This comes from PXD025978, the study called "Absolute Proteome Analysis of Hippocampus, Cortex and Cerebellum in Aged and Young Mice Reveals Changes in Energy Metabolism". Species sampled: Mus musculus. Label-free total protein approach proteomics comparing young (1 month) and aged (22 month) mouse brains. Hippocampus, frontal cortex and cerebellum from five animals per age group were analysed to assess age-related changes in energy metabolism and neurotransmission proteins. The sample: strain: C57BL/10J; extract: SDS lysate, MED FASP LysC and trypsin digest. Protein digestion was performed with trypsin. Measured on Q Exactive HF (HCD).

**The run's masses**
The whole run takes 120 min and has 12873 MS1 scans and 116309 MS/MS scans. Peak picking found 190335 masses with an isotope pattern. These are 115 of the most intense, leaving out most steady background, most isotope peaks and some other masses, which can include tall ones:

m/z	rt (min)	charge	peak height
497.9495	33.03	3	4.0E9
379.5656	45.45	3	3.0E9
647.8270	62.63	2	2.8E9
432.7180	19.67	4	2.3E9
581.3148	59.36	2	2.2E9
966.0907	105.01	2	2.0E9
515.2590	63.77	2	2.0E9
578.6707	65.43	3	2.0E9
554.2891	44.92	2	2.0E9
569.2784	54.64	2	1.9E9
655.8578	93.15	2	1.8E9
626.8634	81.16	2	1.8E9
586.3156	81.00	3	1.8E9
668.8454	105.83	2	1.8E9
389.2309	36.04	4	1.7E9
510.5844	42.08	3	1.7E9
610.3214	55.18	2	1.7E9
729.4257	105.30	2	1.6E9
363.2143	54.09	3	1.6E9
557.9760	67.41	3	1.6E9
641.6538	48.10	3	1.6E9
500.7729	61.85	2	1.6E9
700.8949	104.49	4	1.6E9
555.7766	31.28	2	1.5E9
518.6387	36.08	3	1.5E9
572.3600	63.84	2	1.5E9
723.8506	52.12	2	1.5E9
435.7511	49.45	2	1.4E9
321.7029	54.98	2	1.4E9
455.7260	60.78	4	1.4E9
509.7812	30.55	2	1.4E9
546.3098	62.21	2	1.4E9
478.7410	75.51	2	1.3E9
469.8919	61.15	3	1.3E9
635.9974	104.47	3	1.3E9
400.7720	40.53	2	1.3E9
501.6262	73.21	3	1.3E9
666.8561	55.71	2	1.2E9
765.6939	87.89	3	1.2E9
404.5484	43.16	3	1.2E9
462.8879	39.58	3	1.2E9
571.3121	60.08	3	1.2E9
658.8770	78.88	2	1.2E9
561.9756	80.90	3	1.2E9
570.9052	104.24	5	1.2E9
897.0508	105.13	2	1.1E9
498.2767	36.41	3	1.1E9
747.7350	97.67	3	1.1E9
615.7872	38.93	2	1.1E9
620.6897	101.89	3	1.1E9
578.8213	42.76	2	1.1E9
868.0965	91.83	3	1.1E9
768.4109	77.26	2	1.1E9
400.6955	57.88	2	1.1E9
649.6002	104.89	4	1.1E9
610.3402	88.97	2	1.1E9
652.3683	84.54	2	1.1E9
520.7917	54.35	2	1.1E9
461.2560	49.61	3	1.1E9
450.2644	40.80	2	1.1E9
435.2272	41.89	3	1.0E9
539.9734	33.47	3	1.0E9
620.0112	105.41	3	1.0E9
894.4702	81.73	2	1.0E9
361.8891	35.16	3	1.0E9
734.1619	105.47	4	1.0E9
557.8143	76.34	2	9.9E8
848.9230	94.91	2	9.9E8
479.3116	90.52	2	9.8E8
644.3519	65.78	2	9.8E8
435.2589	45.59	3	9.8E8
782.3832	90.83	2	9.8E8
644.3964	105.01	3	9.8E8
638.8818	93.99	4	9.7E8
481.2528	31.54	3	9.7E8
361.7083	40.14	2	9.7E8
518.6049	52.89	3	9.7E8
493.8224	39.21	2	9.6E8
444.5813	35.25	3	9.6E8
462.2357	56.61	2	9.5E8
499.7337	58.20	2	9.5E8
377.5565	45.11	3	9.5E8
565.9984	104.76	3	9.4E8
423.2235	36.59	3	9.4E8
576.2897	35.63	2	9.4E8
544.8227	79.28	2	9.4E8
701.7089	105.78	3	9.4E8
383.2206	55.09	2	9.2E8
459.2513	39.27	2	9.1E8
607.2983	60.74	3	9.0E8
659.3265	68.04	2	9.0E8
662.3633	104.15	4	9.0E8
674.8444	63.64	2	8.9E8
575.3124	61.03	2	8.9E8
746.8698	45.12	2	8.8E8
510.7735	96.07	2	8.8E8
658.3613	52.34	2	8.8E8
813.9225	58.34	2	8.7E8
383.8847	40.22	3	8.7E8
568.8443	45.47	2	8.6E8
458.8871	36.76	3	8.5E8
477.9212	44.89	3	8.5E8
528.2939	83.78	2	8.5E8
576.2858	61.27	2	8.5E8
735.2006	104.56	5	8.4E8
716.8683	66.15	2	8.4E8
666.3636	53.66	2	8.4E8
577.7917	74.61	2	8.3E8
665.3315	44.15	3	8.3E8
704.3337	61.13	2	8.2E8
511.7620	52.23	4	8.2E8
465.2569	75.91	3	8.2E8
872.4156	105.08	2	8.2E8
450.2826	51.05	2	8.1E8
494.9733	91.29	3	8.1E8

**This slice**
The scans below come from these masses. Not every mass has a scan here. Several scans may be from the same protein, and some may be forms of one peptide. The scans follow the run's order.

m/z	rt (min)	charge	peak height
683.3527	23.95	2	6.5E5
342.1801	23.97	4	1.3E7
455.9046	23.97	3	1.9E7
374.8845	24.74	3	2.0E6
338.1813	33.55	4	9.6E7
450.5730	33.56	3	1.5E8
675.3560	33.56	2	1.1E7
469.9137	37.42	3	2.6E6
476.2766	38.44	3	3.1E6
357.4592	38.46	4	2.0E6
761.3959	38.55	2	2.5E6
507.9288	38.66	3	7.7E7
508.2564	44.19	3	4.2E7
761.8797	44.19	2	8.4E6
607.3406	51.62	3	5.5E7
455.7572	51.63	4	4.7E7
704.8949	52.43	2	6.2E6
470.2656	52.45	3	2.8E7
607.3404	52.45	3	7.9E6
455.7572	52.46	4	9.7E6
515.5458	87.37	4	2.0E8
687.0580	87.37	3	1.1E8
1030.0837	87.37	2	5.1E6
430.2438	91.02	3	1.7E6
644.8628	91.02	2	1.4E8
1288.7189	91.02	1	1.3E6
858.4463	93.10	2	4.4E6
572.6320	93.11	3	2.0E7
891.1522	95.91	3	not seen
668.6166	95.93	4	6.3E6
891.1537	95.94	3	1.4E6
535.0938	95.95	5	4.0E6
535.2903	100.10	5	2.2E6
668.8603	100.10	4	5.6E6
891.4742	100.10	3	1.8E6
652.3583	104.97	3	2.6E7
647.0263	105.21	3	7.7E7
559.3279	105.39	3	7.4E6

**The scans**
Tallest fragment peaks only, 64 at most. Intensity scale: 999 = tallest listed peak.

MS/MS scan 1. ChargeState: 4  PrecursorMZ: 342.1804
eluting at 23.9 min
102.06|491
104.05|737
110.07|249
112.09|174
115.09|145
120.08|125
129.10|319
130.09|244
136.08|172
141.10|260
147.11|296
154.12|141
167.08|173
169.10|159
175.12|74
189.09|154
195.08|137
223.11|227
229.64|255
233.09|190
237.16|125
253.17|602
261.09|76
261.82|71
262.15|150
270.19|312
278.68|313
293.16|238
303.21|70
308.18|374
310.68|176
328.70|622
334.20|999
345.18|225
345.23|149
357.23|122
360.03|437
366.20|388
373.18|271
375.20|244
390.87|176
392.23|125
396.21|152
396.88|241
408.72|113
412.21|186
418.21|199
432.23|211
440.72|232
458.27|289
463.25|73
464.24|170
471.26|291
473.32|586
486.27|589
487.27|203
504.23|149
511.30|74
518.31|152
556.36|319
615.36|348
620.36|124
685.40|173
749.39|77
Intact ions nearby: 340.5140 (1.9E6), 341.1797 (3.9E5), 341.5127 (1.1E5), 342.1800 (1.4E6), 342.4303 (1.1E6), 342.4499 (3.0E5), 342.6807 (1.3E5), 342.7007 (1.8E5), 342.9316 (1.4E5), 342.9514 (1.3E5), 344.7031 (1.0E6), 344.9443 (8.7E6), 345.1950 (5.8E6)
Best hit: LRSEMEM(+15.99)GLRK (confidence 0.99)
Fragment assignments:
| m/z | ion |
|---|---|
| 147.11 | y(1) |
| 303.21 | y(2) |
| 473.32 | y(4) |
| 237.16 | y(4)²⁺ |
| 620.36 | y(5) |
| 310.68 | y(5)²⁺ |
| 749.39 | y(6) |
| 375.20 | y(6)²⁺ |
| 440.72 | y(7)²⁺ |
| 418.21 | y(10)³⁺ |
| 270.19 | b(2) |
| 357.23 | b(3) |
| 486.27 | b(4) |
| 129.10 | y(1)-H2O |
| 130.09 | y(1)-NH3 |
| 556.36 | y(5)-CH4SO |
| 278.68 | y(5)-CH4SO²⁺ |
| 685.40 | y(6)-CH4SO |
| 366.20 | y(6)-H2O²⁺ |
| 253.17 | b(2)-NH3 |
| 458.27 | a(4) |
| 373.18 | RSE internal |
| 504.23 | RSEM internal |
| 102.06 | immonium E |
| 104.05 | immonium M |
| 112.09 | immonium R-NH3 |

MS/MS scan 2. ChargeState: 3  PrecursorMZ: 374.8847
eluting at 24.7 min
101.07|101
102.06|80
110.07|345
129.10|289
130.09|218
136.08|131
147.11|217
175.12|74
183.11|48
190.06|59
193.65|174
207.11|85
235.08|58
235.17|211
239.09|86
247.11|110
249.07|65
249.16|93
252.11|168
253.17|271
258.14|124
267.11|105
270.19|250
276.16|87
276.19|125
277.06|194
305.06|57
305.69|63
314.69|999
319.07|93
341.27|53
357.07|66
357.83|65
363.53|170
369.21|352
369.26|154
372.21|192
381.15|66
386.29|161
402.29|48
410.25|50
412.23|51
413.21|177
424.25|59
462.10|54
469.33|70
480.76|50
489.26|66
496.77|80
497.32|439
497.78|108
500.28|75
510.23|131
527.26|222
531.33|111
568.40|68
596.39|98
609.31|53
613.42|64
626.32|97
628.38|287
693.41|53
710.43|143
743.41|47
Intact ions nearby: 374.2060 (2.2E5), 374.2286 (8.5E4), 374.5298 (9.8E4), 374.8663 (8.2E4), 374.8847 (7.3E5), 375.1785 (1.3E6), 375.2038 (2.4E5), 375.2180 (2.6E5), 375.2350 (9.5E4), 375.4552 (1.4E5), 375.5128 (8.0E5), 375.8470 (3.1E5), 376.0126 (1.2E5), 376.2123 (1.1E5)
Best hit: LRVQVNHEK (confidence 0.99)
Fragment assignments:
| m/z | ion |
|---|---|
| 147.11 | y(1) |
| 276.16 | y(2) |
| 413.21 | y(3) |
| 207.11 | y(3)²⁺ |
| 527.26 | y(4) |
| 626.32 | y(5) |
| 270.19 | b(2) |
| 369.26 | b(3) |
| 497.32 | b(4) |
| 249.16 | b(4)²⁺ |
| 596.39 | b(5) |
| 710.43 | b(6) |
| 424.25 | b(7)²⁺ |
| 129.10 | y(1)-H2O |
| 130.09 | y(1)-NH3 |
| 258.14 | y(2)-H2O |
| 510.23 | y(4)-NH3 |
| 609.31 | y(5)-NH3 |
| 496.77 | y(8)-NH3²⁺ |
| 253.17 | b(2)-NH3 |
| 693.41 | b(6)-NH3 |
| 341.27 | a(3) |
| 469.33 | a(4) |
| 568.40 | a(5) |
| 369.21 | p-NH3³⁺ |
| 252.11 | NH internal |
| 267.11 | HE internal |
| 381.15 | NHE internal |
| 101.07 | immonium Q |
| 102.06 | immonium E |
| 110.07 | immonium H |

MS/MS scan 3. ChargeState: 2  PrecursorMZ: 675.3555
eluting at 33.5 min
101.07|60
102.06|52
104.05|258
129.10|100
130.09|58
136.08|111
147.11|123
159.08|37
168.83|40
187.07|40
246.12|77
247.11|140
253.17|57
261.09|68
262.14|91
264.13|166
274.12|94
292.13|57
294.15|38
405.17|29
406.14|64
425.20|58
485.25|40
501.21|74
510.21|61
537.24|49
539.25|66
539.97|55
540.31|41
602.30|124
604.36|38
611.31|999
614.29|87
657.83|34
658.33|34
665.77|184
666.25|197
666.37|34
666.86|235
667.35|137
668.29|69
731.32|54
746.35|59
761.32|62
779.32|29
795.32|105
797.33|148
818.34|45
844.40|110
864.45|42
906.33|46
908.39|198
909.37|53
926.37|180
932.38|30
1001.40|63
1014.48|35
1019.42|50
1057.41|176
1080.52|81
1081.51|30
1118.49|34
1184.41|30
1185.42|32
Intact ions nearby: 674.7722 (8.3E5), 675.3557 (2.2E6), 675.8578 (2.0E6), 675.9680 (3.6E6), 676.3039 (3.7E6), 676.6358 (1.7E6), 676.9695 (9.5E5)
Best hit: LRSEMEMGLRK (confidence 0.90)
Fragment assignments:
| m/z | ion |
|---|---|
| 147.11 | y(1) |
| 604.36 | y(5) |
| 864.45 | y(7) |
| 1080.52 | y(9) |
| 746.35 | b(6) |
| 602.30 | b(10)²⁺ |
| 129.10 | y(1)-H2O |
| 130.09 | y(1)-NH3 |
| 253.17 | b(2)-NH3 |
| 102.06 | immonium E |
| 104.05 | immonium M |
Looks chimeric with: NRDVEM(+15.99)GNSVIEENEM(+15.99)K/3 at m/z 675.97, with y(2) 294.15, b(4) 485.25, y(4) 537.24, b(5) 614.29, b(6) 761.32, y(6) 795.32, b(7) 818.34, b(8) 932.38, b(9) 1019.42, b(10) 1118.49

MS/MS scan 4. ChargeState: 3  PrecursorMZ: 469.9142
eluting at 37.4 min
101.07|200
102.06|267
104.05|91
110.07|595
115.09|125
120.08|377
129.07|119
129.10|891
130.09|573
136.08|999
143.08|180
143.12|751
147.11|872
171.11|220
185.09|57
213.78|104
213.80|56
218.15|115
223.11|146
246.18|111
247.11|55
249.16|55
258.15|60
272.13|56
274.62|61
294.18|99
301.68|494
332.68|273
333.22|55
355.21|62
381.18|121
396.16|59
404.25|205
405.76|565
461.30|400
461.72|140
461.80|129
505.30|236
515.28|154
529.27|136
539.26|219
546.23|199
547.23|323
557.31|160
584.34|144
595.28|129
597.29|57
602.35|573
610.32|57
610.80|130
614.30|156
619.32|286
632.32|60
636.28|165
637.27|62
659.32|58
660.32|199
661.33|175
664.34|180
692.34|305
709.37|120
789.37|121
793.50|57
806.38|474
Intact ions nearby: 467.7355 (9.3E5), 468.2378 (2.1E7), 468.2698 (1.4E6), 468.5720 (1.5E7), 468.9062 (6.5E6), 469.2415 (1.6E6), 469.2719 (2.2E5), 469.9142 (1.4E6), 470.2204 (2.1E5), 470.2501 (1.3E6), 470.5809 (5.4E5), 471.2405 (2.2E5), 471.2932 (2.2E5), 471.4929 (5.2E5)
Best hit: GLSRDYNPTASVK (confidence 0.99)
Fragment assignments:
| m/z | ion |
|---|---|
| 147.11 | y(1) |
| 246.18 | y(2) |
| 333.22 | y(3) |
| 404.25 | y(4) |
| 505.30 | y(5) |
| 602.35 | y(6) |
| 301.68 | y(6)²⁺ |
| 619.32 | y(11)²⁺ |
| 171.11 | b(2) |
| 258.15 | b(3) |
| 529.27 | b(5) |
| 692.34 | b(6) |
| 806.38 | b(7) |
| 129.10 | y(1)-H2O |
| 130.09 | y(1)-NH3 |
| 584.34 | y(6)-H2O |
| 610.32 | y(11)-H2O²⁺ |
| 610.80 | y(11)-NH3²⁺ |
| 789.37 | b(7)-NH3 |
| 143.12 | a(2) |
| 664.34 | a(6) |
| 272.13 | RD internal |
| 136.08 | immonium Y |

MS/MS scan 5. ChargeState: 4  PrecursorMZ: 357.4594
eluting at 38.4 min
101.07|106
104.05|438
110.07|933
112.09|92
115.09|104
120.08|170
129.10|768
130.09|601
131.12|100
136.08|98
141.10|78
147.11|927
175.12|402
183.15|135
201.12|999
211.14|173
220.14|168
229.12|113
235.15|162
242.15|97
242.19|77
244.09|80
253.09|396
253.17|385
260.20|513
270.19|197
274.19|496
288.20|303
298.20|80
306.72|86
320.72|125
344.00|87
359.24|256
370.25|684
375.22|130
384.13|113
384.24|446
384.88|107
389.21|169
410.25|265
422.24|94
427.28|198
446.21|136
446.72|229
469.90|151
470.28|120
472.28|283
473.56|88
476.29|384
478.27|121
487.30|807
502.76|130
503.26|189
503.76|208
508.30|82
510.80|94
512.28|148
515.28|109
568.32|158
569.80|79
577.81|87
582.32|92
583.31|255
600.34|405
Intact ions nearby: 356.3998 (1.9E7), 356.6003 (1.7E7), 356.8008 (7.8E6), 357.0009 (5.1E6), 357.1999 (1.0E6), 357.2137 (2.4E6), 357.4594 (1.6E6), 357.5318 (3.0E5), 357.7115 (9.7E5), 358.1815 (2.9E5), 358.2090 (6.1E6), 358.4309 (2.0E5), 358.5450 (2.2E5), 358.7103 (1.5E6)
Best hit: TLRRLVPDSDVR (confidence 0.99)
Fragment assignments:
| m/z | ion |
|---|---|
| 175.12 | y(1) |
| 274.19 | y(2) |
| 389.21 | y(3) |
| 320.72 | b(5)²⁺ |
| 370.25 | b(6)²⁺ |
| 476.29 | b(8)²⁺ |
| 510.80 | b(9)-H2O²⁺ |
| 568.32 | b(10)-H2O²⁺ |
| 112.09 | immonium R-NH3 |

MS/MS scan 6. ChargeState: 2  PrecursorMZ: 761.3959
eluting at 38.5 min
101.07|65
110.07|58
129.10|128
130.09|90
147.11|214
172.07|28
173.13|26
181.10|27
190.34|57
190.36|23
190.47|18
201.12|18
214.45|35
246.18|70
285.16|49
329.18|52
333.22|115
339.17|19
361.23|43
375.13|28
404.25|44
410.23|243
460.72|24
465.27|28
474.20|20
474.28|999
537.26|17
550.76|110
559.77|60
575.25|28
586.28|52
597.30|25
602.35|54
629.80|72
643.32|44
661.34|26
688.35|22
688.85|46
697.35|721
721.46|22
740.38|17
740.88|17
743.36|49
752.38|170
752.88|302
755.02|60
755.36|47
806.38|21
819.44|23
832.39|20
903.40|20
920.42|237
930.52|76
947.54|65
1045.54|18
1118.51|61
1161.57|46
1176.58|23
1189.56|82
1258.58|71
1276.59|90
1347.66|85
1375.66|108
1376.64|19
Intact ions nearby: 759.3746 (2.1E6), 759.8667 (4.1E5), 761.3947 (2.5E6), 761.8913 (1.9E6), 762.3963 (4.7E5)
Compared with scan 4, the neutral mass is about 114.06 Da heavier. Recurring here: that scan's y(1), y(2), y(3), y(4) and y(6). Moved by the same mass: that scan's b(5) to 643.32 (b(6) here), b(6) to 806.38 (b(7) here), b(7) to 920.42 (b(8) here).
Best hit: NGLSRDYNPTASVK (confidence 0.90)
Fragment assignments:
| m/z | ion |
|---|---|
| 147.11 | y(1) |
| 246.18 | y(2) |
| 333.22 | y(3) |
| 404.25 | y(4) |
| 602.35 | y(6) |
| 172.07 | b(2) |
| 285.16 | b(3) |
| 643.32 | b(6) |
| 806.38 | b(7) |
| 920.42 | b(8) |
| 460.72 | b(8)²⁺ |
| 1118.51 | b(10) |
| 559.77 | b(10)²⁺ |
| 1189.56 | b(11) |
| 1276.59 | b(12) |
| 1375.66 | b(13) |
| 129.10 | y(1)-H2O |
| 130.09 | y(1)-NH3 |
| 903.40 | b(8)-NH3 |
| 550.76 | b(10)-H2O²⁺ |
| 586.28 | b(11)-H2O²⁺ |
| 1258.58 | b(12)-H2O |
| 629.80 | b(12)-H2O²⁺ |
| 1161.57 | a(11) |
| 1347.66 | a(13) |
| 752.38 | p-H2O²⁺ |
| 752.88 | p-H2O²⁺+i |

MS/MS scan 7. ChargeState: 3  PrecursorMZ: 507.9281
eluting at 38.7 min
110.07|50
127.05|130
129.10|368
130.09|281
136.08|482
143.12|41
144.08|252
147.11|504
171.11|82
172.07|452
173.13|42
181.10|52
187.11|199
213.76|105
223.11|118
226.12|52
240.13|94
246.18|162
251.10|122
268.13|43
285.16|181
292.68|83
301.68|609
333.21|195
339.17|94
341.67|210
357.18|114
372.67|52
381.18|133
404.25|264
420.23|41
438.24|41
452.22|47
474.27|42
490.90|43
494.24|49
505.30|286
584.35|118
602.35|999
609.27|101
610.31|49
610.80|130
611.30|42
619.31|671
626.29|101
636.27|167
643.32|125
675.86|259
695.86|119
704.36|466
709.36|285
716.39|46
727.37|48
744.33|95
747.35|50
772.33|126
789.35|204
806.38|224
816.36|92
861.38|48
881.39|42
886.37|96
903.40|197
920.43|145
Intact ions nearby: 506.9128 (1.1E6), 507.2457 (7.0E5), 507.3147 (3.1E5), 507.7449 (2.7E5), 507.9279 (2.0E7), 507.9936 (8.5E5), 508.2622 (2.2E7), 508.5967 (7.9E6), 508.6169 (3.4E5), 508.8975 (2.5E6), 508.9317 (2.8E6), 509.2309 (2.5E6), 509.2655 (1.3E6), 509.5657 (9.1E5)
The same neutral mass as scan 6, in a different charge state and at about the same time. The peaks in common include that scan's b(6), b(7), b(8), y(1), y(2), y(3), y(4) and y(6).
Best hit: NGLSRDYNPTASVK (confidence 0.99)
Fragment assignments:
| m/z | ion |
|---|---|
| 147.11 | y(1) |
| 246.18 | y(2) |
| 333.21 | y(3) |
| 404.25 | y(4) |
| 505.30 | y(5) |
| 602.35 | y(6) |
| 301.68 | y(6)²⁺ |
| 716.39 | y(7) |
| 619.31 | y(11)²⁺ |
| 675.86 | y(12)²⁺ |
| 704.36 | y(13)²⁺ |
| 172.07 | b(2) |
| 285.16 | b(3) |
| 643.32 | b(6) |
| 806.38 | b(7) |
| 920.43 | b(8) |
| 129.10 | y(1)-H2O |
| 130.09 | y(1)-NH3 |
| 584.35 | y(6)-H2O |
| 292.68 | y(6)-H2O²⁺ |
| 610.31 | y(11)-H2O²⁺ |
| 610.80 | y(11)-NH3²⁺ |
| 268.13 | b(3)-NH3 |
| 626.29 | b(6)-NH3 |
| 789.35 | b(7)-NH3 |
| 903.40 | b(8)-NH3 |
| 144.08 | a(2) |
| 143.12 | GL-CO internal |
| 171.11 | GL internal |
| 187.11 | SV internal |
| 357.18 | PTAS internal |
| 136.08 | immonium Y |

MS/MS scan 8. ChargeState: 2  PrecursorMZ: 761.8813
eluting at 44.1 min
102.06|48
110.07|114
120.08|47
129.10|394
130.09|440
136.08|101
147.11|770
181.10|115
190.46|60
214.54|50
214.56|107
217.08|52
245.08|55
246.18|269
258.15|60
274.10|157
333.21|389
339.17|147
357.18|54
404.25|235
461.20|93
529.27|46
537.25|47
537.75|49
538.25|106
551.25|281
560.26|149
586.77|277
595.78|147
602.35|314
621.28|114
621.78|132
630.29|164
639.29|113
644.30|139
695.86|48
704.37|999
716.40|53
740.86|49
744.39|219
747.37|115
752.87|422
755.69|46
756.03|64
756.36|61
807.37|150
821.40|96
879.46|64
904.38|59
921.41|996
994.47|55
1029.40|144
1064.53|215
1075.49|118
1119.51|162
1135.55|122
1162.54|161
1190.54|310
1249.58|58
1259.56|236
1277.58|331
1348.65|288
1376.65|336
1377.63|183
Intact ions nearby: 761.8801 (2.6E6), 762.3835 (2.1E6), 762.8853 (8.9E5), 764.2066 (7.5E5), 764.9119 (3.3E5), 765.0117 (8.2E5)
Relative to scan 6, this peptide measures about 0.97 Da heavier. The peaks in common include that scan's y(1), y(2), y(3), y(4) and y(6). Shifted by that mass, divided by the ion's charge: scan 6's b(6) to 644.30, b(7) to 807.37, b(8) to 921.41, b(8)²⁺ to 461.20, b(10) to 1119.51.
Best hit: N(+0.98)GLSRDYNPTASVK (confidence 0.99)
Fragment assignments:
| m/z | ion |
|---|---|
| 147.11 | y(1) |
| 246.18 | y(2) |
| 333.21 | y(3) |
| 404.25 | y(4) |
| 602.35 | y(6) |
| 716.40 | y(7) |
| 879.46 | y(8) |
| 704.37 | y(13)²⁺ |
| 529.27 | b(5) |
| 644.30 | b(6) |
| 807.37 | b(7) |
| 921.41 | b(8) |
| 461.20 | b(8)²⁺ |
| 1119.51 | b(10) |
| 560.26 | b(10)²⁺ |
| 1190.54 | b(11) |
| 595.78 | b(11)²⁺ |
| 1277.58 | b(12) |
| 639.29 | b(12)²⁺ |
| 1376.65 | b(13) |
| 129.10 | y(1)-H2O |
| 130.09 | y(1)-NH3 |
| 695.86 | y(13)-NH3²⁺ |
| 904.38 | b(8)-NH3 |
| 551.25 | b(10)-H2O²⁺ |
| 586.77 | b(11)-H2O²⁺ |
| 1259.56 | b(12)-H2O |
| 630.29 | b(12)-H2O²⁺ |
| 258.15 | a(3) |
| 1249.58 | a(12) |
| 1348.65 | a(13) |
| 752.87 | p-H2O²⁺ |
| 357.18 | PTAS internal |
| 136.08 | immonium Y |

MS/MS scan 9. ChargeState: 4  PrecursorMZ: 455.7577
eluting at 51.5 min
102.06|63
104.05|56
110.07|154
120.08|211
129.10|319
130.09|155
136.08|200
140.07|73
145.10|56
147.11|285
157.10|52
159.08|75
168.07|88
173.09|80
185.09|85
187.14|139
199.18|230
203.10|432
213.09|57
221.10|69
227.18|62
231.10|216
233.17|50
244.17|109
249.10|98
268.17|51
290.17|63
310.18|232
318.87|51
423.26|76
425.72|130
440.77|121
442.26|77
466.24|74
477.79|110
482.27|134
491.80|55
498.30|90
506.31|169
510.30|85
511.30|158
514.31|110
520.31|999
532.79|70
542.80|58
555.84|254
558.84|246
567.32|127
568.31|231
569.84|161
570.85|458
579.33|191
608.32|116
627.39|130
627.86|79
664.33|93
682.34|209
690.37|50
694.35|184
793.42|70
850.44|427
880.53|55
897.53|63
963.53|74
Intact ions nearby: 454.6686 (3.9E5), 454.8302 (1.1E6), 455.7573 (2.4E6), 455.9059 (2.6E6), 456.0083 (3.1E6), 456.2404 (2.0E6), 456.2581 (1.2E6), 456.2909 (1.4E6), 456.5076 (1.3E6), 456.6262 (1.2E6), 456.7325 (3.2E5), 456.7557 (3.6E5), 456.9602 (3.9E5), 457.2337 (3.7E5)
Best hit: GTPRLRTTVGVDGSLYK (confidence 0.99)
Fragment assignments:
| m/z | ion |
|---|---|
| 147.11 | y(1) |
| 310.18 | y(2) |
| 423.26 | y(3) |
| 510.30 | y(4) |
| 567.32 | y(5) |
| 682.34 | y(6) |
| 159.08 | b(2) |
| 442.26 | b(8)²⁺ |
| 491.80 | b(9)²⁺ |
| 520.31 | b(10)²⁺ |
| 569.84 | b(11)²⁺ |
| 129.10 | y(1)-H2O |
| 130.09 | y(1)-NH3 |
| 664.33 | y(6)-H2O |
| 511.30 | b(10)-H2O²⁺ |
| 690.37 | b(14)-H2O²⁺ |
| 136.08 | immonium Y |

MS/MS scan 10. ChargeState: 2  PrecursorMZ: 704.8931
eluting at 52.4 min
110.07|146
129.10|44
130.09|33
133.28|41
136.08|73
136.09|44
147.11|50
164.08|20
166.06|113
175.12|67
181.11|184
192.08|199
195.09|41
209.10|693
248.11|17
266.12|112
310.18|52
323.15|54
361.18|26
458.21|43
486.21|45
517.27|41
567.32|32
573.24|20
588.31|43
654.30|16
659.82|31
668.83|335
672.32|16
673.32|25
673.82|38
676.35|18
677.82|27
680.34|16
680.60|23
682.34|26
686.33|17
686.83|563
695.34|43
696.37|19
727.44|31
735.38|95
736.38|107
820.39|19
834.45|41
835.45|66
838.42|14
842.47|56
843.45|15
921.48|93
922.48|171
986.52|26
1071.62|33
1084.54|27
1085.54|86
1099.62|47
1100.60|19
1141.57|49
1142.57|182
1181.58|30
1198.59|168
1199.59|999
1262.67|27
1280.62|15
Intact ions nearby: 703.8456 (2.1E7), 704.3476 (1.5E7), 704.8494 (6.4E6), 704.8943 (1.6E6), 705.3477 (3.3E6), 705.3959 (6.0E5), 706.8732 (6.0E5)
Against scan 9, the neutral mass is about 411.23 Da lighter. Shared peaks include that scan's y(1), y(2), y(5) and y(6).
Best hit: LRTTVGVDGSLYK (confidence 0.90)
Fragment assignments:
| m/z | ion |
|---|---|
| 147.11 | y(1) |
| 310.18 | y(2) |
| 567.32 | y(5) |
| 682.34 | y(6) |
| 838.42 | y(8) |
| 727.44 | b(7) |
| 842.47 | b(8) |
| 986.52 | b(10) |
| 1099.62 | b(11) |
| 1262.67 | b(12) |
| 129.10 | y(1)-H2O |
| 130.09 | y(1)-NH3 |
| 1071.62 | a(11) |
| 696.37 | p-NH3²⁺ |
| 136.08 | immonium Y |

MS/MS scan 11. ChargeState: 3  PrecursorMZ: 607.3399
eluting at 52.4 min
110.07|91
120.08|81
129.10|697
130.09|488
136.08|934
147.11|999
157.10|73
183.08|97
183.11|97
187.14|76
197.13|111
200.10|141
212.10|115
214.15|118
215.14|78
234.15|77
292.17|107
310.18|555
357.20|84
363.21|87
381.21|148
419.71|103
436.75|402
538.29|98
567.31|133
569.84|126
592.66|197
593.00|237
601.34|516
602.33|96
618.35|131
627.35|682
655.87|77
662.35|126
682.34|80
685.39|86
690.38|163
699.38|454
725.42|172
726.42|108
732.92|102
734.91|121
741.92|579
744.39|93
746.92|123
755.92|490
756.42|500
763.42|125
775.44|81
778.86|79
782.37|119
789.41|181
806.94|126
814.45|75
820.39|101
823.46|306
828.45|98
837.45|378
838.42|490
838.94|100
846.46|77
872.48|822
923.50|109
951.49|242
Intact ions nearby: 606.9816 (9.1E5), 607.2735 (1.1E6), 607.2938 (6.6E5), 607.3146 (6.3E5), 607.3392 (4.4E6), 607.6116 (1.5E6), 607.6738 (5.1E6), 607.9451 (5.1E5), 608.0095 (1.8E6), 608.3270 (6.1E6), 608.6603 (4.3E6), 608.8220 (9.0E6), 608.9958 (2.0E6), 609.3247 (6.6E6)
Same neutral mass as scan 9, in a different charge state. Recurring here: scan 9's b(11)²⁺, y(1), y(2), y(5) and y(6).
Best hit: GTPRLRTTVGVDGSLYK (confidence 0.90)
Fragment assignments:
| m/z | ion |
|---|---|
| 147.11 | y(1) |
| 310.18 | y(2) |
| 567.31 | y(5) |
| 682.34 | y(6) |
| 569.84 | b(11)²⁺ |
| 627.35 | b(12)²⁺ |
| 655.87 | b(13)²⁺ |
| 699.38 | b(14)²⁺ |
| 755.92 | b(15)²⁺ |
| 837.45 | b(16)²⁺ |
| 129.10 | y(1)-H2O |
| 130.09 | y(1)-NH3 |
| 292.17 | y(2)-H2O |
| 618.35 | b(12)-H2O²⁺ |
| 690.38 | b(14)-H2O²⁺ |
| 746.92 | b(15)-H2O²⁺ |
| 828.45 | b(16)-H2O²⁺ |
| 601.34 | p-H2O³⁺ |
| 157.10 | VG internal |
| 136.08 | immonium Y |
| 756.42 | b(15)²⁺+i |

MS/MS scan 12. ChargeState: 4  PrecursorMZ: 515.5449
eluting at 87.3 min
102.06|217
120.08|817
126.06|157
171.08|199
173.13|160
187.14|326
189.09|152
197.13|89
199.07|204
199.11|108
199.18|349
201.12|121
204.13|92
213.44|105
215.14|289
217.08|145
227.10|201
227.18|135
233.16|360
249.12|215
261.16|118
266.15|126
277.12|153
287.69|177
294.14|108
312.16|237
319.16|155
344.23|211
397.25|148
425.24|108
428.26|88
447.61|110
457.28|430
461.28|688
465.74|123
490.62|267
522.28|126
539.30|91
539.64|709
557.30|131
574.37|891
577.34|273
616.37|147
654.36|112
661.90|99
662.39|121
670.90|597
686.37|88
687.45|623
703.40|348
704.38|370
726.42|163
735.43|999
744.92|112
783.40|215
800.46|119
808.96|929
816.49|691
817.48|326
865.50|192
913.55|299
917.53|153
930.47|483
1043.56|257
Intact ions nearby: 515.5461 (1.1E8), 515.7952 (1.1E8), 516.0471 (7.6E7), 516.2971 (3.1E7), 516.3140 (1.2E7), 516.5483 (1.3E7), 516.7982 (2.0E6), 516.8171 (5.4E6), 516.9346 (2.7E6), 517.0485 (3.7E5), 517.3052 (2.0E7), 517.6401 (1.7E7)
Best hit: ESLLFEGRITPELLTRGK (confidence 0.99)
Fragment assignments:
| m/z | ion |
|---|---|
| 204.13 | y(2) |
| 461.28 | y(4) |
| 574.37 | y(5) |
| 287.69 | y(5)²⁺ |
| 687.45 | y(6) |
| 344.23 | y(6)²⁺ |
| 913.55 | y(8) |
| 457.28 | y(8)²⁺ |
| 670.90 | y(12)²⁺ |
| 447.61 | y(12)³⁺ |
| 735.43 | y(13)²⁺ |
| 490.62 | y(13)³⁺ |
| 808.96 | y(14)²⁺ |
| 539.64 | y(14)³⁺ |
| 865.50 | y(15)²⁺ |
| 577.34 | y(15)³⁺ |
| 217.08 | b(2) |
| 661.90 | y(12)-H2O²⁺ |
| 662.39 | y(12)-NH3²⁺ |
| 726.42 | y(13)-H2O²⁺ |
| 199.07 | b(2)-H2O |
| 312.16 | b(3)-H2O |
| 425.24 | b(4)-H2O |
| 102.06 | a(1) |
| 189.09 | a(2) |
| 173.13 | SL-CO internal |
| 199.11 | TP internal |
| 199.18 | LL-CO internal |
| 201.12 | SL internal |
| 227.10 | PE internal |
| 227.18 | LL internal |
| 233.16 | LF-CO internal |
| 249.12 | FE-CO internal |
| 261.16 | LF internal |
| 277.12 | FE internal |
| 428.26 | GRIT internal |
| 120.08 | immonium F |
Looks chimeric with: LTLSALLDGK/2 at m/z 515.81, with b(2) 215.14, y(3) 319.16, y(6) 616.37, y(7) 703.40, y(8) 816.49, y(9) 917.53

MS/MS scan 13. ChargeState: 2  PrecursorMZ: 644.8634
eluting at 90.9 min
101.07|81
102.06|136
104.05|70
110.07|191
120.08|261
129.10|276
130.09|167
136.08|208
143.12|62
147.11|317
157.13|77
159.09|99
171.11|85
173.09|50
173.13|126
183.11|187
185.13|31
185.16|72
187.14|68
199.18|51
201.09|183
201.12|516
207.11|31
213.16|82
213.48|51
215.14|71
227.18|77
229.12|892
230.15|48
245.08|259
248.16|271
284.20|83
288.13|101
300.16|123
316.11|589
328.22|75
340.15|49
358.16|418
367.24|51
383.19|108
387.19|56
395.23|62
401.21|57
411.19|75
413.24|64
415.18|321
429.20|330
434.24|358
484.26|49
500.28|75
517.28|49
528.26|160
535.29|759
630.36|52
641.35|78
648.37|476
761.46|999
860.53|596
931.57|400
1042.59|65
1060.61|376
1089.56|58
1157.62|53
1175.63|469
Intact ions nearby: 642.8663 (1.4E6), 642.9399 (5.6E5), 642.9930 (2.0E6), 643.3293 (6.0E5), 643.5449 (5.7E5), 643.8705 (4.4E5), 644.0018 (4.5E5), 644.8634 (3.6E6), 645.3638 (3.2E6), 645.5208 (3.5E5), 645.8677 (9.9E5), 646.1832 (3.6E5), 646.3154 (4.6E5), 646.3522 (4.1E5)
Best hit: IDEAVLITWTK (confidence 0.99)
Fragment assignments:
| m/z | ion |
|---|---|
| 147.11 | y(1) |
| 248.16 | y(2) |
| 434.24 | y(3) |
| 535.29 | y(4) |
| 648.37 | y(5) |
| 761.46 | y(6) |
| 860.53 | y(7) |
| 931.57 | y(8) |
| 1060.61 | y(9) |
| 1175.63 | y(10) |
| 229.12 | b(2) |
| 358.16 | b(3) |
| 429.20 | b(4) |
| 528.26 | b(5) |
| 641.35 | b(6) |
| 129.10 | y(1)-H2O |
| 130.09 | y(1)-NH3 |
| 230.15 | y(2)-H2O |
| 517.28 | y(4)-H2O |
| 630.36 | y(5)-H2O |
| 1042.59 | y(9)-H2O |
| 1157.62 | y(10)-H2O |
| 340.15 | b(3)-H2O |
| 411.19 | b(4)-H2O |
| 201.12 | a(2) |
| 143.12 | AV-CO internal |
| 171.11 | AV internal |
| 173.09 | EA-CO internal |
| 185.16 | VL-CO internal |
| 187.14 | IT-CO internal |
| 199.18 | LI-CO internal |
| 201.09 | EA internal |
| 213.16 | VL internal |
| 215.14 | IT internal |
| 227.18 | LI internal |
| 245.08 | DE internal |
| 284.20 | AVL internal |
| 288.13 | TW internal |
| 300.16 | EAV internal |
| 316.11 | DEA internal |
| 328.22 | LIT internal |
| 413.24 | EAVL internal |
| 415.18 | DEAV internal |
| 102.06 | immonium E |
| 159.09 | immonium W |

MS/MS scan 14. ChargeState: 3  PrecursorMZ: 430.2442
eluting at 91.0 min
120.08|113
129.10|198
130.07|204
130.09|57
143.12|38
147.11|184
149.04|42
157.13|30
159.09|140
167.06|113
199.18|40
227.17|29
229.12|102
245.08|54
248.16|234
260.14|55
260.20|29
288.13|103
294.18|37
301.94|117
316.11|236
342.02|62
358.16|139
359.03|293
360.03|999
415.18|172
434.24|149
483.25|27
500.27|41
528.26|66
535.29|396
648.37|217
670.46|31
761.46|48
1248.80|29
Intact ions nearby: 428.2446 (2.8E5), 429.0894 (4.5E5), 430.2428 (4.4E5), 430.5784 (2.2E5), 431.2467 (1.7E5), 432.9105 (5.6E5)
Same neutral mass as scan 13, at another charge and at about the same time. Shared peaks include that scan's b(3), b(5), y(1), y(2), y(3), y(4), y(5) and y(6).
Best hit: IDEAVLITWTK (confidence 0.99)
Fragment assignments:
| m/z | ion |
|---|---|
| 147.11 | y(1) |
| 248.16 | y(2) |
| 434.24 | y(3) |
| 535.29 | y(4) |
| 648.37 | y(5) |
| 761.46 | y(6) |
| 229.12 | b(2) |
| 358.16 | b(3) |
| 528.26 | b(5) |
| 129.10 | y(1)-H2O |
| 130.09 | y(1)-NH3 |
| 500.27 | a(5) |
| 316.11 | DEA internal |
| 415.18 | DEAV internal |
| 159.09 | immonium W |

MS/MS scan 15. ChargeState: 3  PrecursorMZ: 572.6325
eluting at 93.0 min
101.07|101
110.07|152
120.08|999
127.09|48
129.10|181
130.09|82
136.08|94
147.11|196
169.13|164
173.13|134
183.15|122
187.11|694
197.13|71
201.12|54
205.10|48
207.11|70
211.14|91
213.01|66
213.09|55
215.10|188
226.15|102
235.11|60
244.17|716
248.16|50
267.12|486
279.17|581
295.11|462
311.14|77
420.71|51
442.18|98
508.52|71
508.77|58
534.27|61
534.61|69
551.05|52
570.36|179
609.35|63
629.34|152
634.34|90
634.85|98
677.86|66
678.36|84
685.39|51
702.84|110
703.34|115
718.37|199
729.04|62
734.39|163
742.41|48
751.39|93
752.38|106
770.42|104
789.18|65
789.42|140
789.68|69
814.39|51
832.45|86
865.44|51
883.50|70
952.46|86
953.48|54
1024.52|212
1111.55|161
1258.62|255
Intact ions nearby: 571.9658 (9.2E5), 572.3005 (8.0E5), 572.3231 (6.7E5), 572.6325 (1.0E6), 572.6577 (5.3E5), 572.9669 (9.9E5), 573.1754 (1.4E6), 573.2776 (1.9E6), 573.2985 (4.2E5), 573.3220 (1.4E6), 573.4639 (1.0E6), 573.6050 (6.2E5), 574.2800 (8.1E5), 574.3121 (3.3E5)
Best hit: DVFSPIGERLGWDPK (confidence 0.85); else other (confidence 0.15)
Fragment assignments:
| m/z | ion |
|---|---|
| 147.11 | y(1) |
| 244.17 | y(2) |
| 634.34 | y(11)²⁺ |
| 677.86 | y(12)²⁺ |
| 751.39 | y(13)²⁺ |
| 215.10 | b(2) |
| 129.10 | y(1)-H2O |
| 130.09 | y(1)-NH3 |
| 226.15 | y(2)-H2O |
| 187.11 | a(2) |
| 120.08 | immonium F |
| 634.85 | y(11)²⁺+i |
| 678.36 | y(12)²⁺+i |

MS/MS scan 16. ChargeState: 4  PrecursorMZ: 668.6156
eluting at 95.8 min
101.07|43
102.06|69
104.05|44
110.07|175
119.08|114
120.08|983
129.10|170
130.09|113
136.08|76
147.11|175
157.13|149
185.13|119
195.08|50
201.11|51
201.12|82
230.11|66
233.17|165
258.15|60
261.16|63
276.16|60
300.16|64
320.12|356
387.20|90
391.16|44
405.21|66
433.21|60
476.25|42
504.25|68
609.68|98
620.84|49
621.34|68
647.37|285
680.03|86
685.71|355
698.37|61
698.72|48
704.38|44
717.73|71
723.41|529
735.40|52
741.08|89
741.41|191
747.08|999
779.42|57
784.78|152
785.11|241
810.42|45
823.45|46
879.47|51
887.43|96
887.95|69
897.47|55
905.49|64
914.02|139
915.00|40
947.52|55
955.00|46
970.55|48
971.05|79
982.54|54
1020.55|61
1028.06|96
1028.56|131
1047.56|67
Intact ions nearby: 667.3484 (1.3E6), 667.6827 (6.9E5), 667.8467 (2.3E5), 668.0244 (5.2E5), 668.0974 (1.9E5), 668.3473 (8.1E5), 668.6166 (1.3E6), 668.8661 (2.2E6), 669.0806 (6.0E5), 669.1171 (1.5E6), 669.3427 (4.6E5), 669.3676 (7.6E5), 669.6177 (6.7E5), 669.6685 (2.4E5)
Best hit: GDFIALDLGGSSFRILRVQVNHEK (confidence 0.90)
Fragment assignments:
| m/z | ion |
|---|---|
| 147.11 | y(1) |
| 276.16 | y(2) |
| 914.02 | y(16)²⁺ |
| 609.68 | y(16)³⁺ |
| 970.55 | y(17)²⁺ |
| 647.37 | y(17)³⁺ |
| 1028.06 | y(18)²⁺ |
| 685.71 | y(18)³⁺ |
| 723.41 | y(19)³⁺ |
| 747.08 | y(20)³⁺ |
| 784.78 | y(21)³⁺ |
| 320.12 | b(3) |
| 433.21 | b(4) |
| 504.25 | b(5) |
| 129.10 | y(1)-H2O |
| 130.09 | y(1)-NH3 |
| 258.15 | y(2)-H2O |
| 905.49 | y(16)-NH3²⁺ |
| 405.21 | a(4) |
| 476.25 | a(5) |
| 157.13 | IA-CO internal |
| 185.13 | IA internal |
| 233.17 | FI-CO internal |
| 261.16 | FI internal |
| 300.16 | ALD internal |
| 101.07 | immonium Q |
| 102.06 | immonium E |
| 110.07 | immonium H |
| 120.08 | immonium F |
| 785.11 | y(21)³⁺+i |
| 971.05 | y(17)²⁺+i |
| 1028.56 | y(18)²⁺+i |

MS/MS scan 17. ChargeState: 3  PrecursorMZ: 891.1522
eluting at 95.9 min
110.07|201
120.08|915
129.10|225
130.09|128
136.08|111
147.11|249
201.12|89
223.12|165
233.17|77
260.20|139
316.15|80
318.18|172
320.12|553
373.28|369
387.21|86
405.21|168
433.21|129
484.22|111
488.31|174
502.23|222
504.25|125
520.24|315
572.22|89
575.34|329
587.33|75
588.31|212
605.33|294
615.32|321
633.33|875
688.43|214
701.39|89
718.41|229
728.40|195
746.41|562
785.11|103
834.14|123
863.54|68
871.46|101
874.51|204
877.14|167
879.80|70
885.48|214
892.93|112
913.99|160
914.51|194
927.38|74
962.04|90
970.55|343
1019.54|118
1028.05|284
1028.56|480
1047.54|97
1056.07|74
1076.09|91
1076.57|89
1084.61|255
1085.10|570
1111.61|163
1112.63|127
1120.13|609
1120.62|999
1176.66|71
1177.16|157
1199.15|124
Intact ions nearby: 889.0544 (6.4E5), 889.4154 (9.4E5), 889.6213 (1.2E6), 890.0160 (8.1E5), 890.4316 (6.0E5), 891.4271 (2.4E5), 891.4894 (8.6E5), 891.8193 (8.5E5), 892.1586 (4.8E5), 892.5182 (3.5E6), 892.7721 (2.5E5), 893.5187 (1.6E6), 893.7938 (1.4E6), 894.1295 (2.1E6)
The same neutral mass as scan 16, in a different charge state and at about the same time. Shared peaks include scan 16's b(3), b(4), b(5), y(1), y(17)²⁺ and y(18)²⁺.
Best hit: GDFIALDLGGSSFRILRVQVNHEK (confidence 0.90)
Fragment assignments:
| m/z | ion |
|---|---|
| 147.11 | y(1) |
| 885.48 | y(15)²⁺ |
| 913.99 | y(16)²⁺ |
| 970.55 | y(17)²⁺ |
| 1028.05 | y(18)²⁺ |
| 1084.61 | y(19)²⁺ |
| 1120.13 | y(20)²⁺ |
| 1176.66 | y(21)²⁺ |
| 320.12 | b(3) |
| 433.21 | b(4) |
| 504.25 | b(5) |
| 129.10 | y(1)-H2O |
| 130.09 | y(1)-NH3 |
| 962.04 | y(17)-NH3²⁺ |
| 1019.54 | y(18)-NH3²⁺ |
| 1076.09 | y(19)-NH3²⁺ |
| 1111.61 | y(20)-NH3²⁺ |
| 405.21 | a(4) |
| 110.07 | immonium H |
| 120.08 | immonium F |
| 1085.10 | y(19)²⁺+i |
| 1120.62 | y(20)²⁺+i |
| 1177.16 | y(21)²⁺+i |

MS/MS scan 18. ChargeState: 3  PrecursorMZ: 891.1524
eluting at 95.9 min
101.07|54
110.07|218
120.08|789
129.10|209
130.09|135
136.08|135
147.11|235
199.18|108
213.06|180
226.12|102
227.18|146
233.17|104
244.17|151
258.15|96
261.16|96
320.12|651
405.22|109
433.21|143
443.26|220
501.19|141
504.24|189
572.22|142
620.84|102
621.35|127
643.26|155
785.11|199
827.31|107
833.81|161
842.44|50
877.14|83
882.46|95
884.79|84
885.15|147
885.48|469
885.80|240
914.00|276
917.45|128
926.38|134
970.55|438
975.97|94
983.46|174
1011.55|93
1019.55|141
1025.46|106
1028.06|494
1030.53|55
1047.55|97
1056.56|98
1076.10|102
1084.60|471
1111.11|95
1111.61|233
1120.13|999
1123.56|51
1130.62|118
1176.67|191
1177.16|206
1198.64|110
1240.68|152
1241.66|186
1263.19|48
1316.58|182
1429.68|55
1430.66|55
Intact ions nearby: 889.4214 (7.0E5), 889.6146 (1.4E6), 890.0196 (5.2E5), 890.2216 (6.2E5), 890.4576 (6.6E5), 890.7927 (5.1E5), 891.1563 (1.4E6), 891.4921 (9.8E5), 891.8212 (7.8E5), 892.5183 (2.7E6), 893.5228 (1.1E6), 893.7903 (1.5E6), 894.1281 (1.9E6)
The same precursor as scan 17 and at about the same time. The peaks in common include that scan's y(1), y(15)²⁺, y(16)²⁺, y(17)²⁺, y(18)²⁺, y(19)²⁺, y(20)²⁺ and y(21)²⁺.
Best hit: GDFIALDLGGSSFRILRVQVNHEK (confidence 0.90)
Fragment assignments:
| m/z | ion |
|---|---|
| 147.11 | y(1) |
| 885.48 | y(15)²⁺ |
| 914.00 | y(16)²⁺ |
| 970.55 | y(17)²⁺ |
| 1028.06 | y(18)²⁺ |
| 1084.60 | y(19)²⁺ |
| 1120.13 | y(20)²⁺ |
| 1176.67 | y(21)²⁺ |
| 833.81 | y(22)³⁺ |
| 320.12 | b(3) |
| 433.21 | b(4) |
| 504.24 | b(5) |
| 1198.64 | b(22)²⁺ |
| 1263.19 | b(23)²⁺ |
| 129.10 | y(1)-H2O |
| 130.09 | y(1)-NH3 |
| 258.15 | y(2)-H2O |
| 1019.55 | y(18)-NH3²⁺ |
| 1076.10 | y(19)-NH3²⁺ |
| 1111.11 | y(20)-H2O²⁺ |
| 1111.61 | y(20)-NH3²⁺ |
| 1241.66 | y(22)-NH3²⁺ |
| 405.22 | a(4) |
| 885.15 | p-H2O³⁺ |
| 199.18 | IL-CO internal |
| 227.18 | IL internal |
| 101.07 | immonium Q |
| 110.07 | immonium H |
| 120.08 | immonium F |

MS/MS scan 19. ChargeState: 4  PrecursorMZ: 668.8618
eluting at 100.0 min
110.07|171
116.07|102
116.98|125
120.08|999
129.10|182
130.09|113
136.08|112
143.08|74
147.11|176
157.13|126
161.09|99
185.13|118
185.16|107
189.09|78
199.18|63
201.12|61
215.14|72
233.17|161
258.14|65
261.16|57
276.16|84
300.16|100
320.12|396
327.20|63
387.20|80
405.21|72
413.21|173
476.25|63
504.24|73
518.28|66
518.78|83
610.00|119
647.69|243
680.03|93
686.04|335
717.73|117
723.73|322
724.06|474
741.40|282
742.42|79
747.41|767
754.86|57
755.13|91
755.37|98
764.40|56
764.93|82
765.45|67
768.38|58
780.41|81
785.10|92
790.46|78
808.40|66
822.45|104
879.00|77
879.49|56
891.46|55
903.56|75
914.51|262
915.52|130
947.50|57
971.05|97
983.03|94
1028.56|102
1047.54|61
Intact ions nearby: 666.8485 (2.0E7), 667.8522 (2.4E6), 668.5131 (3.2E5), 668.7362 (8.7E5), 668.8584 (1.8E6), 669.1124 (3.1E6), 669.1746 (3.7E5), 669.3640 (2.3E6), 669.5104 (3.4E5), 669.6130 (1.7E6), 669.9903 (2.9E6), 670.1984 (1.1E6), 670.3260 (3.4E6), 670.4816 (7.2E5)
Relative to scan 18, the neutral mass is about 0.98 Da heavier. Recurring here: scan 18's b(3), b(5) and y(1). Shifted by that mass, divided by the ion's charge: scan 18's y(16)²⁺ to 914.51, y(17)²⁺ to 971.05, y(18)²⁺ to 1028.56.
Best hit: GDFIALDLGGSSFRILRVQVN(+0.98)HEK (confidence 0.85); else GDFIALDLGGSSFRILRVQ(+0.98)VNHEK (confidence 0.05)
Too few site-determining ions to place the modification firmly.
Fragment assignments, assuming the first:
| m/z | ion |
|---|---|
| 147.11 | y(1) |
| 276.16 | y(2) |
| 413.21 | y(3) |
| 755.37 | y(6) |
| 914.51 | y(16)²⁺ |
| 610.00 | y(16)³⁺ |
| 971.05 | y(17)²⁺ |
| 647.69 | y(17)³⁺ |
| 1028.56 | y(18)²⁺ |
| 686.04 | y(18)³⁺ |
| 723.73 | y(19)³⁺ |
| 747.41 | y(20)³⁺ |
| 785.10 | y(21)³⁺ |
| 320.12 | b(3) |
| 504.24 | b(5) |
| 129.10 | y(1)-H2O |
| 130.09 | y(1)-NH3 |
| 258.14 | y(2)-H2O |
| 476.25 | a(5) |
| 157.13 | IA-CO internal |
| 185.13 | IA internal |
| 233.17 | FI-CO internal |
| 261.16 | FI internal |
| 300.16 | ALD internal |
| 327.20 | VQV internal |
| 110.07 | immonium H |
| 120.08 | immonium F |
| 724.06 | y(19)³⁺+i |

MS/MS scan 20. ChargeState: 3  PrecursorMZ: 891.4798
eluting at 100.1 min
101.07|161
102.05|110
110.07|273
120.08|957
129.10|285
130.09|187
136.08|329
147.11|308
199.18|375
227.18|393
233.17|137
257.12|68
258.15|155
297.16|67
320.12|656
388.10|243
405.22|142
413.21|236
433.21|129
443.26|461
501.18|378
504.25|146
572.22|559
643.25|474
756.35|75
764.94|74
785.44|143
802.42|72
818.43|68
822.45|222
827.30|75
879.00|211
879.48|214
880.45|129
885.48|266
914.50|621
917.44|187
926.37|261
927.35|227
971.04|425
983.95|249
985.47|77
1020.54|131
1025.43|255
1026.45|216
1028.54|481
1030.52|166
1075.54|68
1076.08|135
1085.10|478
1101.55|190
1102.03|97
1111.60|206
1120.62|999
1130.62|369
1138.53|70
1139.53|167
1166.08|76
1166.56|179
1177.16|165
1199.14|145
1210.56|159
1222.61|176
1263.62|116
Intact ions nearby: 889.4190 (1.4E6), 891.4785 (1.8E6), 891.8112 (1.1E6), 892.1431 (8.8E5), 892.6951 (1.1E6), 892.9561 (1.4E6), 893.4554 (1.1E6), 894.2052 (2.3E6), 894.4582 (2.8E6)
Same neutral mass as scan 19, at another charge and at about the same time. The peaks in common include scan 19's b(3), b(5), y(1), y(3), y(16)²⁺, y(17)²⁺ and y(18)²⁺.
Best hit: GDFIALDLGGSSFRILRVQVN(+0.98)HEK (confidence 0.85); else other (confidence 0.15)
Fragment assignments:
| m/z | ion |
|---|---|
| 147.11 | y(1) |
| 413.21 | y(3) |
| 914.50 | y(16)²⁺ |
| 971.04 | y(17)²⁺ |
| 1028.54 | y(18)²⁺ |
| 1085.10 | y(19)²⁺ |
| 1120.62 | y(20)²⁺ |
| 1177.16 | y(21)²⁺ |
| 320.12 | b(3) |
| 433.21 | b(4) |
| 504.25 | b(5) |
| 1130.62 | b(21)²⁺ |
| 1199.14 | b(22)²⁺ |
| 129.10 | y(1)-H2O |
| 130.09 | y(1)-NH3 |
| 258.15 | y(2)-H2O |
| 1076.08 | y(19)-H2O²⁺ |
| 1111.60 | y(20)-H2O²⁺ |
| 405.22 | a(4) |
| 885.48 | p-H2O³⁺ |
| 199.18 | IL-CO internal |
| 227.18 | IL internal |
| 101.07 | immonium Q |
| 102.05 | immonium E |
| 110.07 | immonium H |
| 120.08 | immonium F |

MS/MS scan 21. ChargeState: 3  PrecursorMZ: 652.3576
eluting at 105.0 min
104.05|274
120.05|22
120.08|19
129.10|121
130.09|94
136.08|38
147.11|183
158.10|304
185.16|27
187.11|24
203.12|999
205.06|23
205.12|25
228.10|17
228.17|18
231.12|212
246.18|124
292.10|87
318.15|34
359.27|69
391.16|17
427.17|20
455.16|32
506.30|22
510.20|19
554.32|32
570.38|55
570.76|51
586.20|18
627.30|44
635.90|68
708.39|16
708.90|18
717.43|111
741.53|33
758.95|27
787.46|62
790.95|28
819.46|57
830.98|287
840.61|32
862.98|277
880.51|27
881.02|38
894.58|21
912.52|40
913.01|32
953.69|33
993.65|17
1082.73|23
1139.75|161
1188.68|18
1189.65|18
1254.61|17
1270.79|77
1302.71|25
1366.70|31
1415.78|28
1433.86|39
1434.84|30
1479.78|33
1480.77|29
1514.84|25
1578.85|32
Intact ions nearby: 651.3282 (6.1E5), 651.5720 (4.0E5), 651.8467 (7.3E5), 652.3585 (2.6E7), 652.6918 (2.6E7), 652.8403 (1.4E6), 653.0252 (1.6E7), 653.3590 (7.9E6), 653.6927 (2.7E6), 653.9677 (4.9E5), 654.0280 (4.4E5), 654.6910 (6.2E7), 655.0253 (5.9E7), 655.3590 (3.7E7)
Best hit: MVSGM(+15.99)YMGELVRLILVK (confidence 0.99)
Fragment assignments:
| m/z | ion |
|---|---|
| 147.11 | y(1) |
| 246.18 | y(2) |
| 359.27 | y(3) |
| 741.53 | y(6) |
| 840.61 | y(7) |
| 953.69 | y(8) |
| 1082.73 | y(9) |
| 1139.75 | y(10) |
| 570.38 | y(10)²⁺ |
| 1270.79 | y(11) |
| 635.90 | y(11)²⁺ |
| 1433.86 | y(12) |
| 717.43 | y(12)²⁺ |
| 790.95 | y(13)²⁺ |
| 819.46 | y(14)²⁺ |
| 862.98 | y(15)²⁺ |
| 912.52 | y(16)²⁺ |
| 231.12 | b(2) |
| 318.15 | b(3) |
| 129.10 | y(1)-H2O |
| 130.09 | y(1)-NH3 |
| 228.17 | y(2)-H2O |
| 758.95 | y(13)-CH4SO²⁺ |
| 787.46 | y(14)-CH4SO²⁺ |
| 830.98 | y(15)-CH4SO²⁺ |
| 880.51 | y(16)-CH4SO²⁺ |
| 203.12 | a(2) |
| 187.11 | VS internal |
| 205.06 | GM(+15.99) internal |
| 292.10 | SGM(+15.99) internal |
| 391.16 | VSGM(+15.99) internal |
| 455.16 | SGM(+15.99)Y internal |
| 104.05 | immonium M |
| 136.08 | immonium Y |
| 881.02 | y(16)-CH4SO²⁺+i |

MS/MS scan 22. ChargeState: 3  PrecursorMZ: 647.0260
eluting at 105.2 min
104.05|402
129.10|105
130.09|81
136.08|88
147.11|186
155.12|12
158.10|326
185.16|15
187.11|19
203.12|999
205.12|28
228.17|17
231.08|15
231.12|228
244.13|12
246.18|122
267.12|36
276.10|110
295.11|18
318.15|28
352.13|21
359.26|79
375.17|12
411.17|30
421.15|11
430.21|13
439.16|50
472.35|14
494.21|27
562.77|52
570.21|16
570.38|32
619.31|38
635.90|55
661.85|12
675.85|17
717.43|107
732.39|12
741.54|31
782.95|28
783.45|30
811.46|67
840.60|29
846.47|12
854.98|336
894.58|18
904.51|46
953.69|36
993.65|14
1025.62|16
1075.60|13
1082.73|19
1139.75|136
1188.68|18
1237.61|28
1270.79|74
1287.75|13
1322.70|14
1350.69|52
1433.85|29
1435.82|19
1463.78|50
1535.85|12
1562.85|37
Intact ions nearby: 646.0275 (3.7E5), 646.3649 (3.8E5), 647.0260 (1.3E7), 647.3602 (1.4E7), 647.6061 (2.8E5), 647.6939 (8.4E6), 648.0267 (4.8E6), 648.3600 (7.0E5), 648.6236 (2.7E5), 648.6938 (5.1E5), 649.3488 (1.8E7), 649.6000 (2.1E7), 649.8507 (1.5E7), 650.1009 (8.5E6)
Against scan 21, the neutral mass is about 15.99 Da lighter. Shared peaks include that scan's y(8), y(9), y(10), y(10)²⁺, y(11), y(11)²⁺, y(12) and y(12)²⁺. Moved by the same mass, divided by the ion's charge: that scan's y(13)²⁺ to 782.95, y(14)²⁺ to 811.46, y(15)²⁺ to 854.98, y(16)²⁺ to 904.51.
Best hit: MVSGMYMGELVRLILVK (confidence 0.99)
Fragment assignments:
| m/z | ion |
|---|---|
| 147.11 | y(1) |
| 246.18 | y(2) |
| 359.26 | y(3) |
| 472.35 | y(4) |
| 741.54 | y(6) |
| 840.60 | y(7) |
| 953.69 | y(8) |
| 1082.73 | y(9) |
| 1139.75 | y(10) |
| 570.38 | y(10)²⁺ |
| 1270.79 | y(11) |
| 635.90 | y(11)²⁺ |
| 1433.85 | y(12) |
| 717.43 | y(12)²⁺ |
| 782.95 | y(13)²⁺ |
| 811.46 | y(14)²⁺ |
| 854.98 | y(15)²⁺ |
| 904.51 | y(16)²⁺ |
| 231.12 | b(2) |
| 318.15 | b(3) |
| 375.17 | b(4) |
| 129.10 | y(1)-H2O |
| 130.09 | y(1)-NH3 |
| 228.17 | y(2)-H2O |
| 203.12 | a(2) |
| 187.11 | VS internal |
| 244.13 | VSG internal |
| 267.12 | MY-CO internal |
| 276.10 | SGM internal |
| 295.11 | MY internal |
| 352.13 | GMY internal |
| 439.16 | SGMY internal |
| 104.05 | immonium M |
| 136.08 | immonium Y |
| 783.45 | y(13)²⁺+i |

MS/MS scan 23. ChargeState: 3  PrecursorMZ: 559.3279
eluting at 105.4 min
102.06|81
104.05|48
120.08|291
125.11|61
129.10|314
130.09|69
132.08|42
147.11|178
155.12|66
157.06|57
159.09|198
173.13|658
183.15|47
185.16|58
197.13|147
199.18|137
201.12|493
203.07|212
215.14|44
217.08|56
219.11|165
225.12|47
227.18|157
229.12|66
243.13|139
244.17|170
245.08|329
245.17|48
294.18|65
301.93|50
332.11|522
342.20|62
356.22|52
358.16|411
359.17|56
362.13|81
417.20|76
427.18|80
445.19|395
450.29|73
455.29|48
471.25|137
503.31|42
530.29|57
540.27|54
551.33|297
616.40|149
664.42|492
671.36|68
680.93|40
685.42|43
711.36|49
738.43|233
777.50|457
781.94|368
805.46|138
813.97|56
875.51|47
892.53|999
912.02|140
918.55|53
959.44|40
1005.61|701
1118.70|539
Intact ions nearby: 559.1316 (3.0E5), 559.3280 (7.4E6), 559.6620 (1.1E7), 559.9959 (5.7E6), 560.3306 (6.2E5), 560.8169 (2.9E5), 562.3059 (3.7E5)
Best hit: LSDEILIDILTRFK (confidence 0.99)
Fragment assignments:
| m/z | ion |
|---|---|
| 147.11 | y(1) |
| 294.18 | y(2) |
| 450.29 | y(3) |
| 551.33 | y(4) |
| 664.42 | y(5) |
| 777.50 | y(6) |
| 892.53 | y(7) |
| 1005.61 | y(8) |
| 503.31 | y(8)²⁺ |
| 1118.70 | y(9) |
| 616.40 | y(10)²⁺ |
| 738.43 | y(12)²⁺ |
| 781.94 | y(13)²⁺ |
| 201.12 | b(2) |
| 445.19 | b(4) |
| 671.36 | b(6) |
| 129.10 | y(1)-H2O |
| 130.09 | y(1)-NH3 |
| 875.51 | y(7)-NH3 |
| 427.18 | b(4)-H2O |
| 540.27 | b(5)-H2O |
| 173.13 | a(2) |
| 417.20 | a(4) |
| 197.13 | LT-H2O internal |
| 199.18 | IL-CO internal |
| 203.07 | SD internal |
| 215.14 | LT internal |
| 217.08 | DE-CO internal |
| 225.12 | EI-H2O internal |
| 227.18 | IL internal |
| 229.12 | ID internal |
| 243.13 | EI internal |
| 245.08 | DE internal |
| 332.11 | SDE internal |
| 342.20 | LID internal |
| 356.22 | EIL internal |
| 358.16 | DEI internal |
| 455.29 | ILID internal |
| 102.06 | immonium E |
| 120.08 | immonium F |

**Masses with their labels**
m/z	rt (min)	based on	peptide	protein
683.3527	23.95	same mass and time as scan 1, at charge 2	LRSEMEM(+15.99)GLRK	Hk1
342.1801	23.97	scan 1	LRSEMEM(+15.99)GLRK	Hk1
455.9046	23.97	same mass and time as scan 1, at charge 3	LRSEMEM(+15.99)GLRK	Hk1
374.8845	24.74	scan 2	LRVQVNHEK	Hk1
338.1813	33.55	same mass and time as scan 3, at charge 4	LRSEMEMGLRK	Hk1
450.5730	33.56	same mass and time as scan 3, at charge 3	LRSEMEMGLRK	Hk1
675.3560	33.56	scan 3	LRSEMEMGLRK	Hk1
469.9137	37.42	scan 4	GLSRDYNPTASVK	Hk1
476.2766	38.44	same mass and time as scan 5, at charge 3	TLRRLVPDSDVR	Hk1
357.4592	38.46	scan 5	TLRRLVPDSDVR	Hk1
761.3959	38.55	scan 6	NGLSRDYNPTASVK	Hk1
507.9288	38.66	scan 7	NGLSRDYNPTASVK	Hk1
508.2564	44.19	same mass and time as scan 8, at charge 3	N(+0.98)GLSRDYNPTASVK	Hk1
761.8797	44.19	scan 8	N(+0.98)GLSRDYNPTASVK	Hk1
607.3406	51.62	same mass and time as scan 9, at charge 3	GTPRLRTTVGVDGSLYK	Hk1
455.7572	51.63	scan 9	GTPRLRTTVGVDGSLYK	Hk1
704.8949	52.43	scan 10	LRTTVGVDGSLYK	Hk1
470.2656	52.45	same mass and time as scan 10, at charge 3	LRTTVGVDGSLYK	Hk1
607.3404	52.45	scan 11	GTPRLRTTVGVDGSLYK	Hk1
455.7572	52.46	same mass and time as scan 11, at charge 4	GTPRLRTTVGVDGSLYK	Hk1
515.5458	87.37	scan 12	ESLLFEGRITPELLTRGK	Hk1
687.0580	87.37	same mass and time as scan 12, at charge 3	ESLLFEGRITPELLTRGK	Hk1
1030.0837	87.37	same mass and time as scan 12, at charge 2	ESLLFEGRITPELLTRGK	Hk1
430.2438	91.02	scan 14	IDEAVLITWTK	Hk1
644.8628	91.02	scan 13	IDEAVLITWTK	Hk1
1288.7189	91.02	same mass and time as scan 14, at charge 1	IDEAVLITWTK	Hk1
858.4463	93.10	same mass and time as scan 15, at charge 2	DVFSPIGERLGWDPK	Npepps
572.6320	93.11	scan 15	DVFSPIGERLGWDPK	Npepps
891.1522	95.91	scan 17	GDFIALDLGGSSFRILRVQVNHEK	Hk1
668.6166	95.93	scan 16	GDFIALDLGGSSFRILRVQVNHEK	Hk1
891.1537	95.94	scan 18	GDFIALDLGGSSFRILRVQVNHEK	Hk1
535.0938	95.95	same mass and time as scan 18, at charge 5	GDFIALDLGGSSFRILRVQVNHEK	Hk1
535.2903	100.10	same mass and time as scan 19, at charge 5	GDFIALDLGGSSFRILRVQVN(+0.98)HEK (site uncertain)	Hk1
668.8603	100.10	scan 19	GDFIALDLGGSSFRILRVQVN(+0.98)HEK (site uncertain)	Hk1
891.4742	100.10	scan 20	GDFIALDLGGSSFRILRVQVN(+0.98)HEK	Hk1
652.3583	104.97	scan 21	MVSGM(+15.99)YMGELVRLILVK	Hk1
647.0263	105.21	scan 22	MVSGMYMGELVRLILVK	Hk1
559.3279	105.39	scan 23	LSDEILIDILTRFK	Hk1

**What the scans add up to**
- Scans 1, 2, 3, 4, 5, 6, 7, 8, 9, 10, 11, 12, 13, 14, 16, 17, 18, 19, 20, 21, 22 and 23: 12 peptides of Hexokinase-1 (Hk1, P17710). These scans cover residues 87-100, 105-118, 134-157, 219-229, 352-368, 372-389, 458-474, 486-497 and 547-557 of its 974 residues.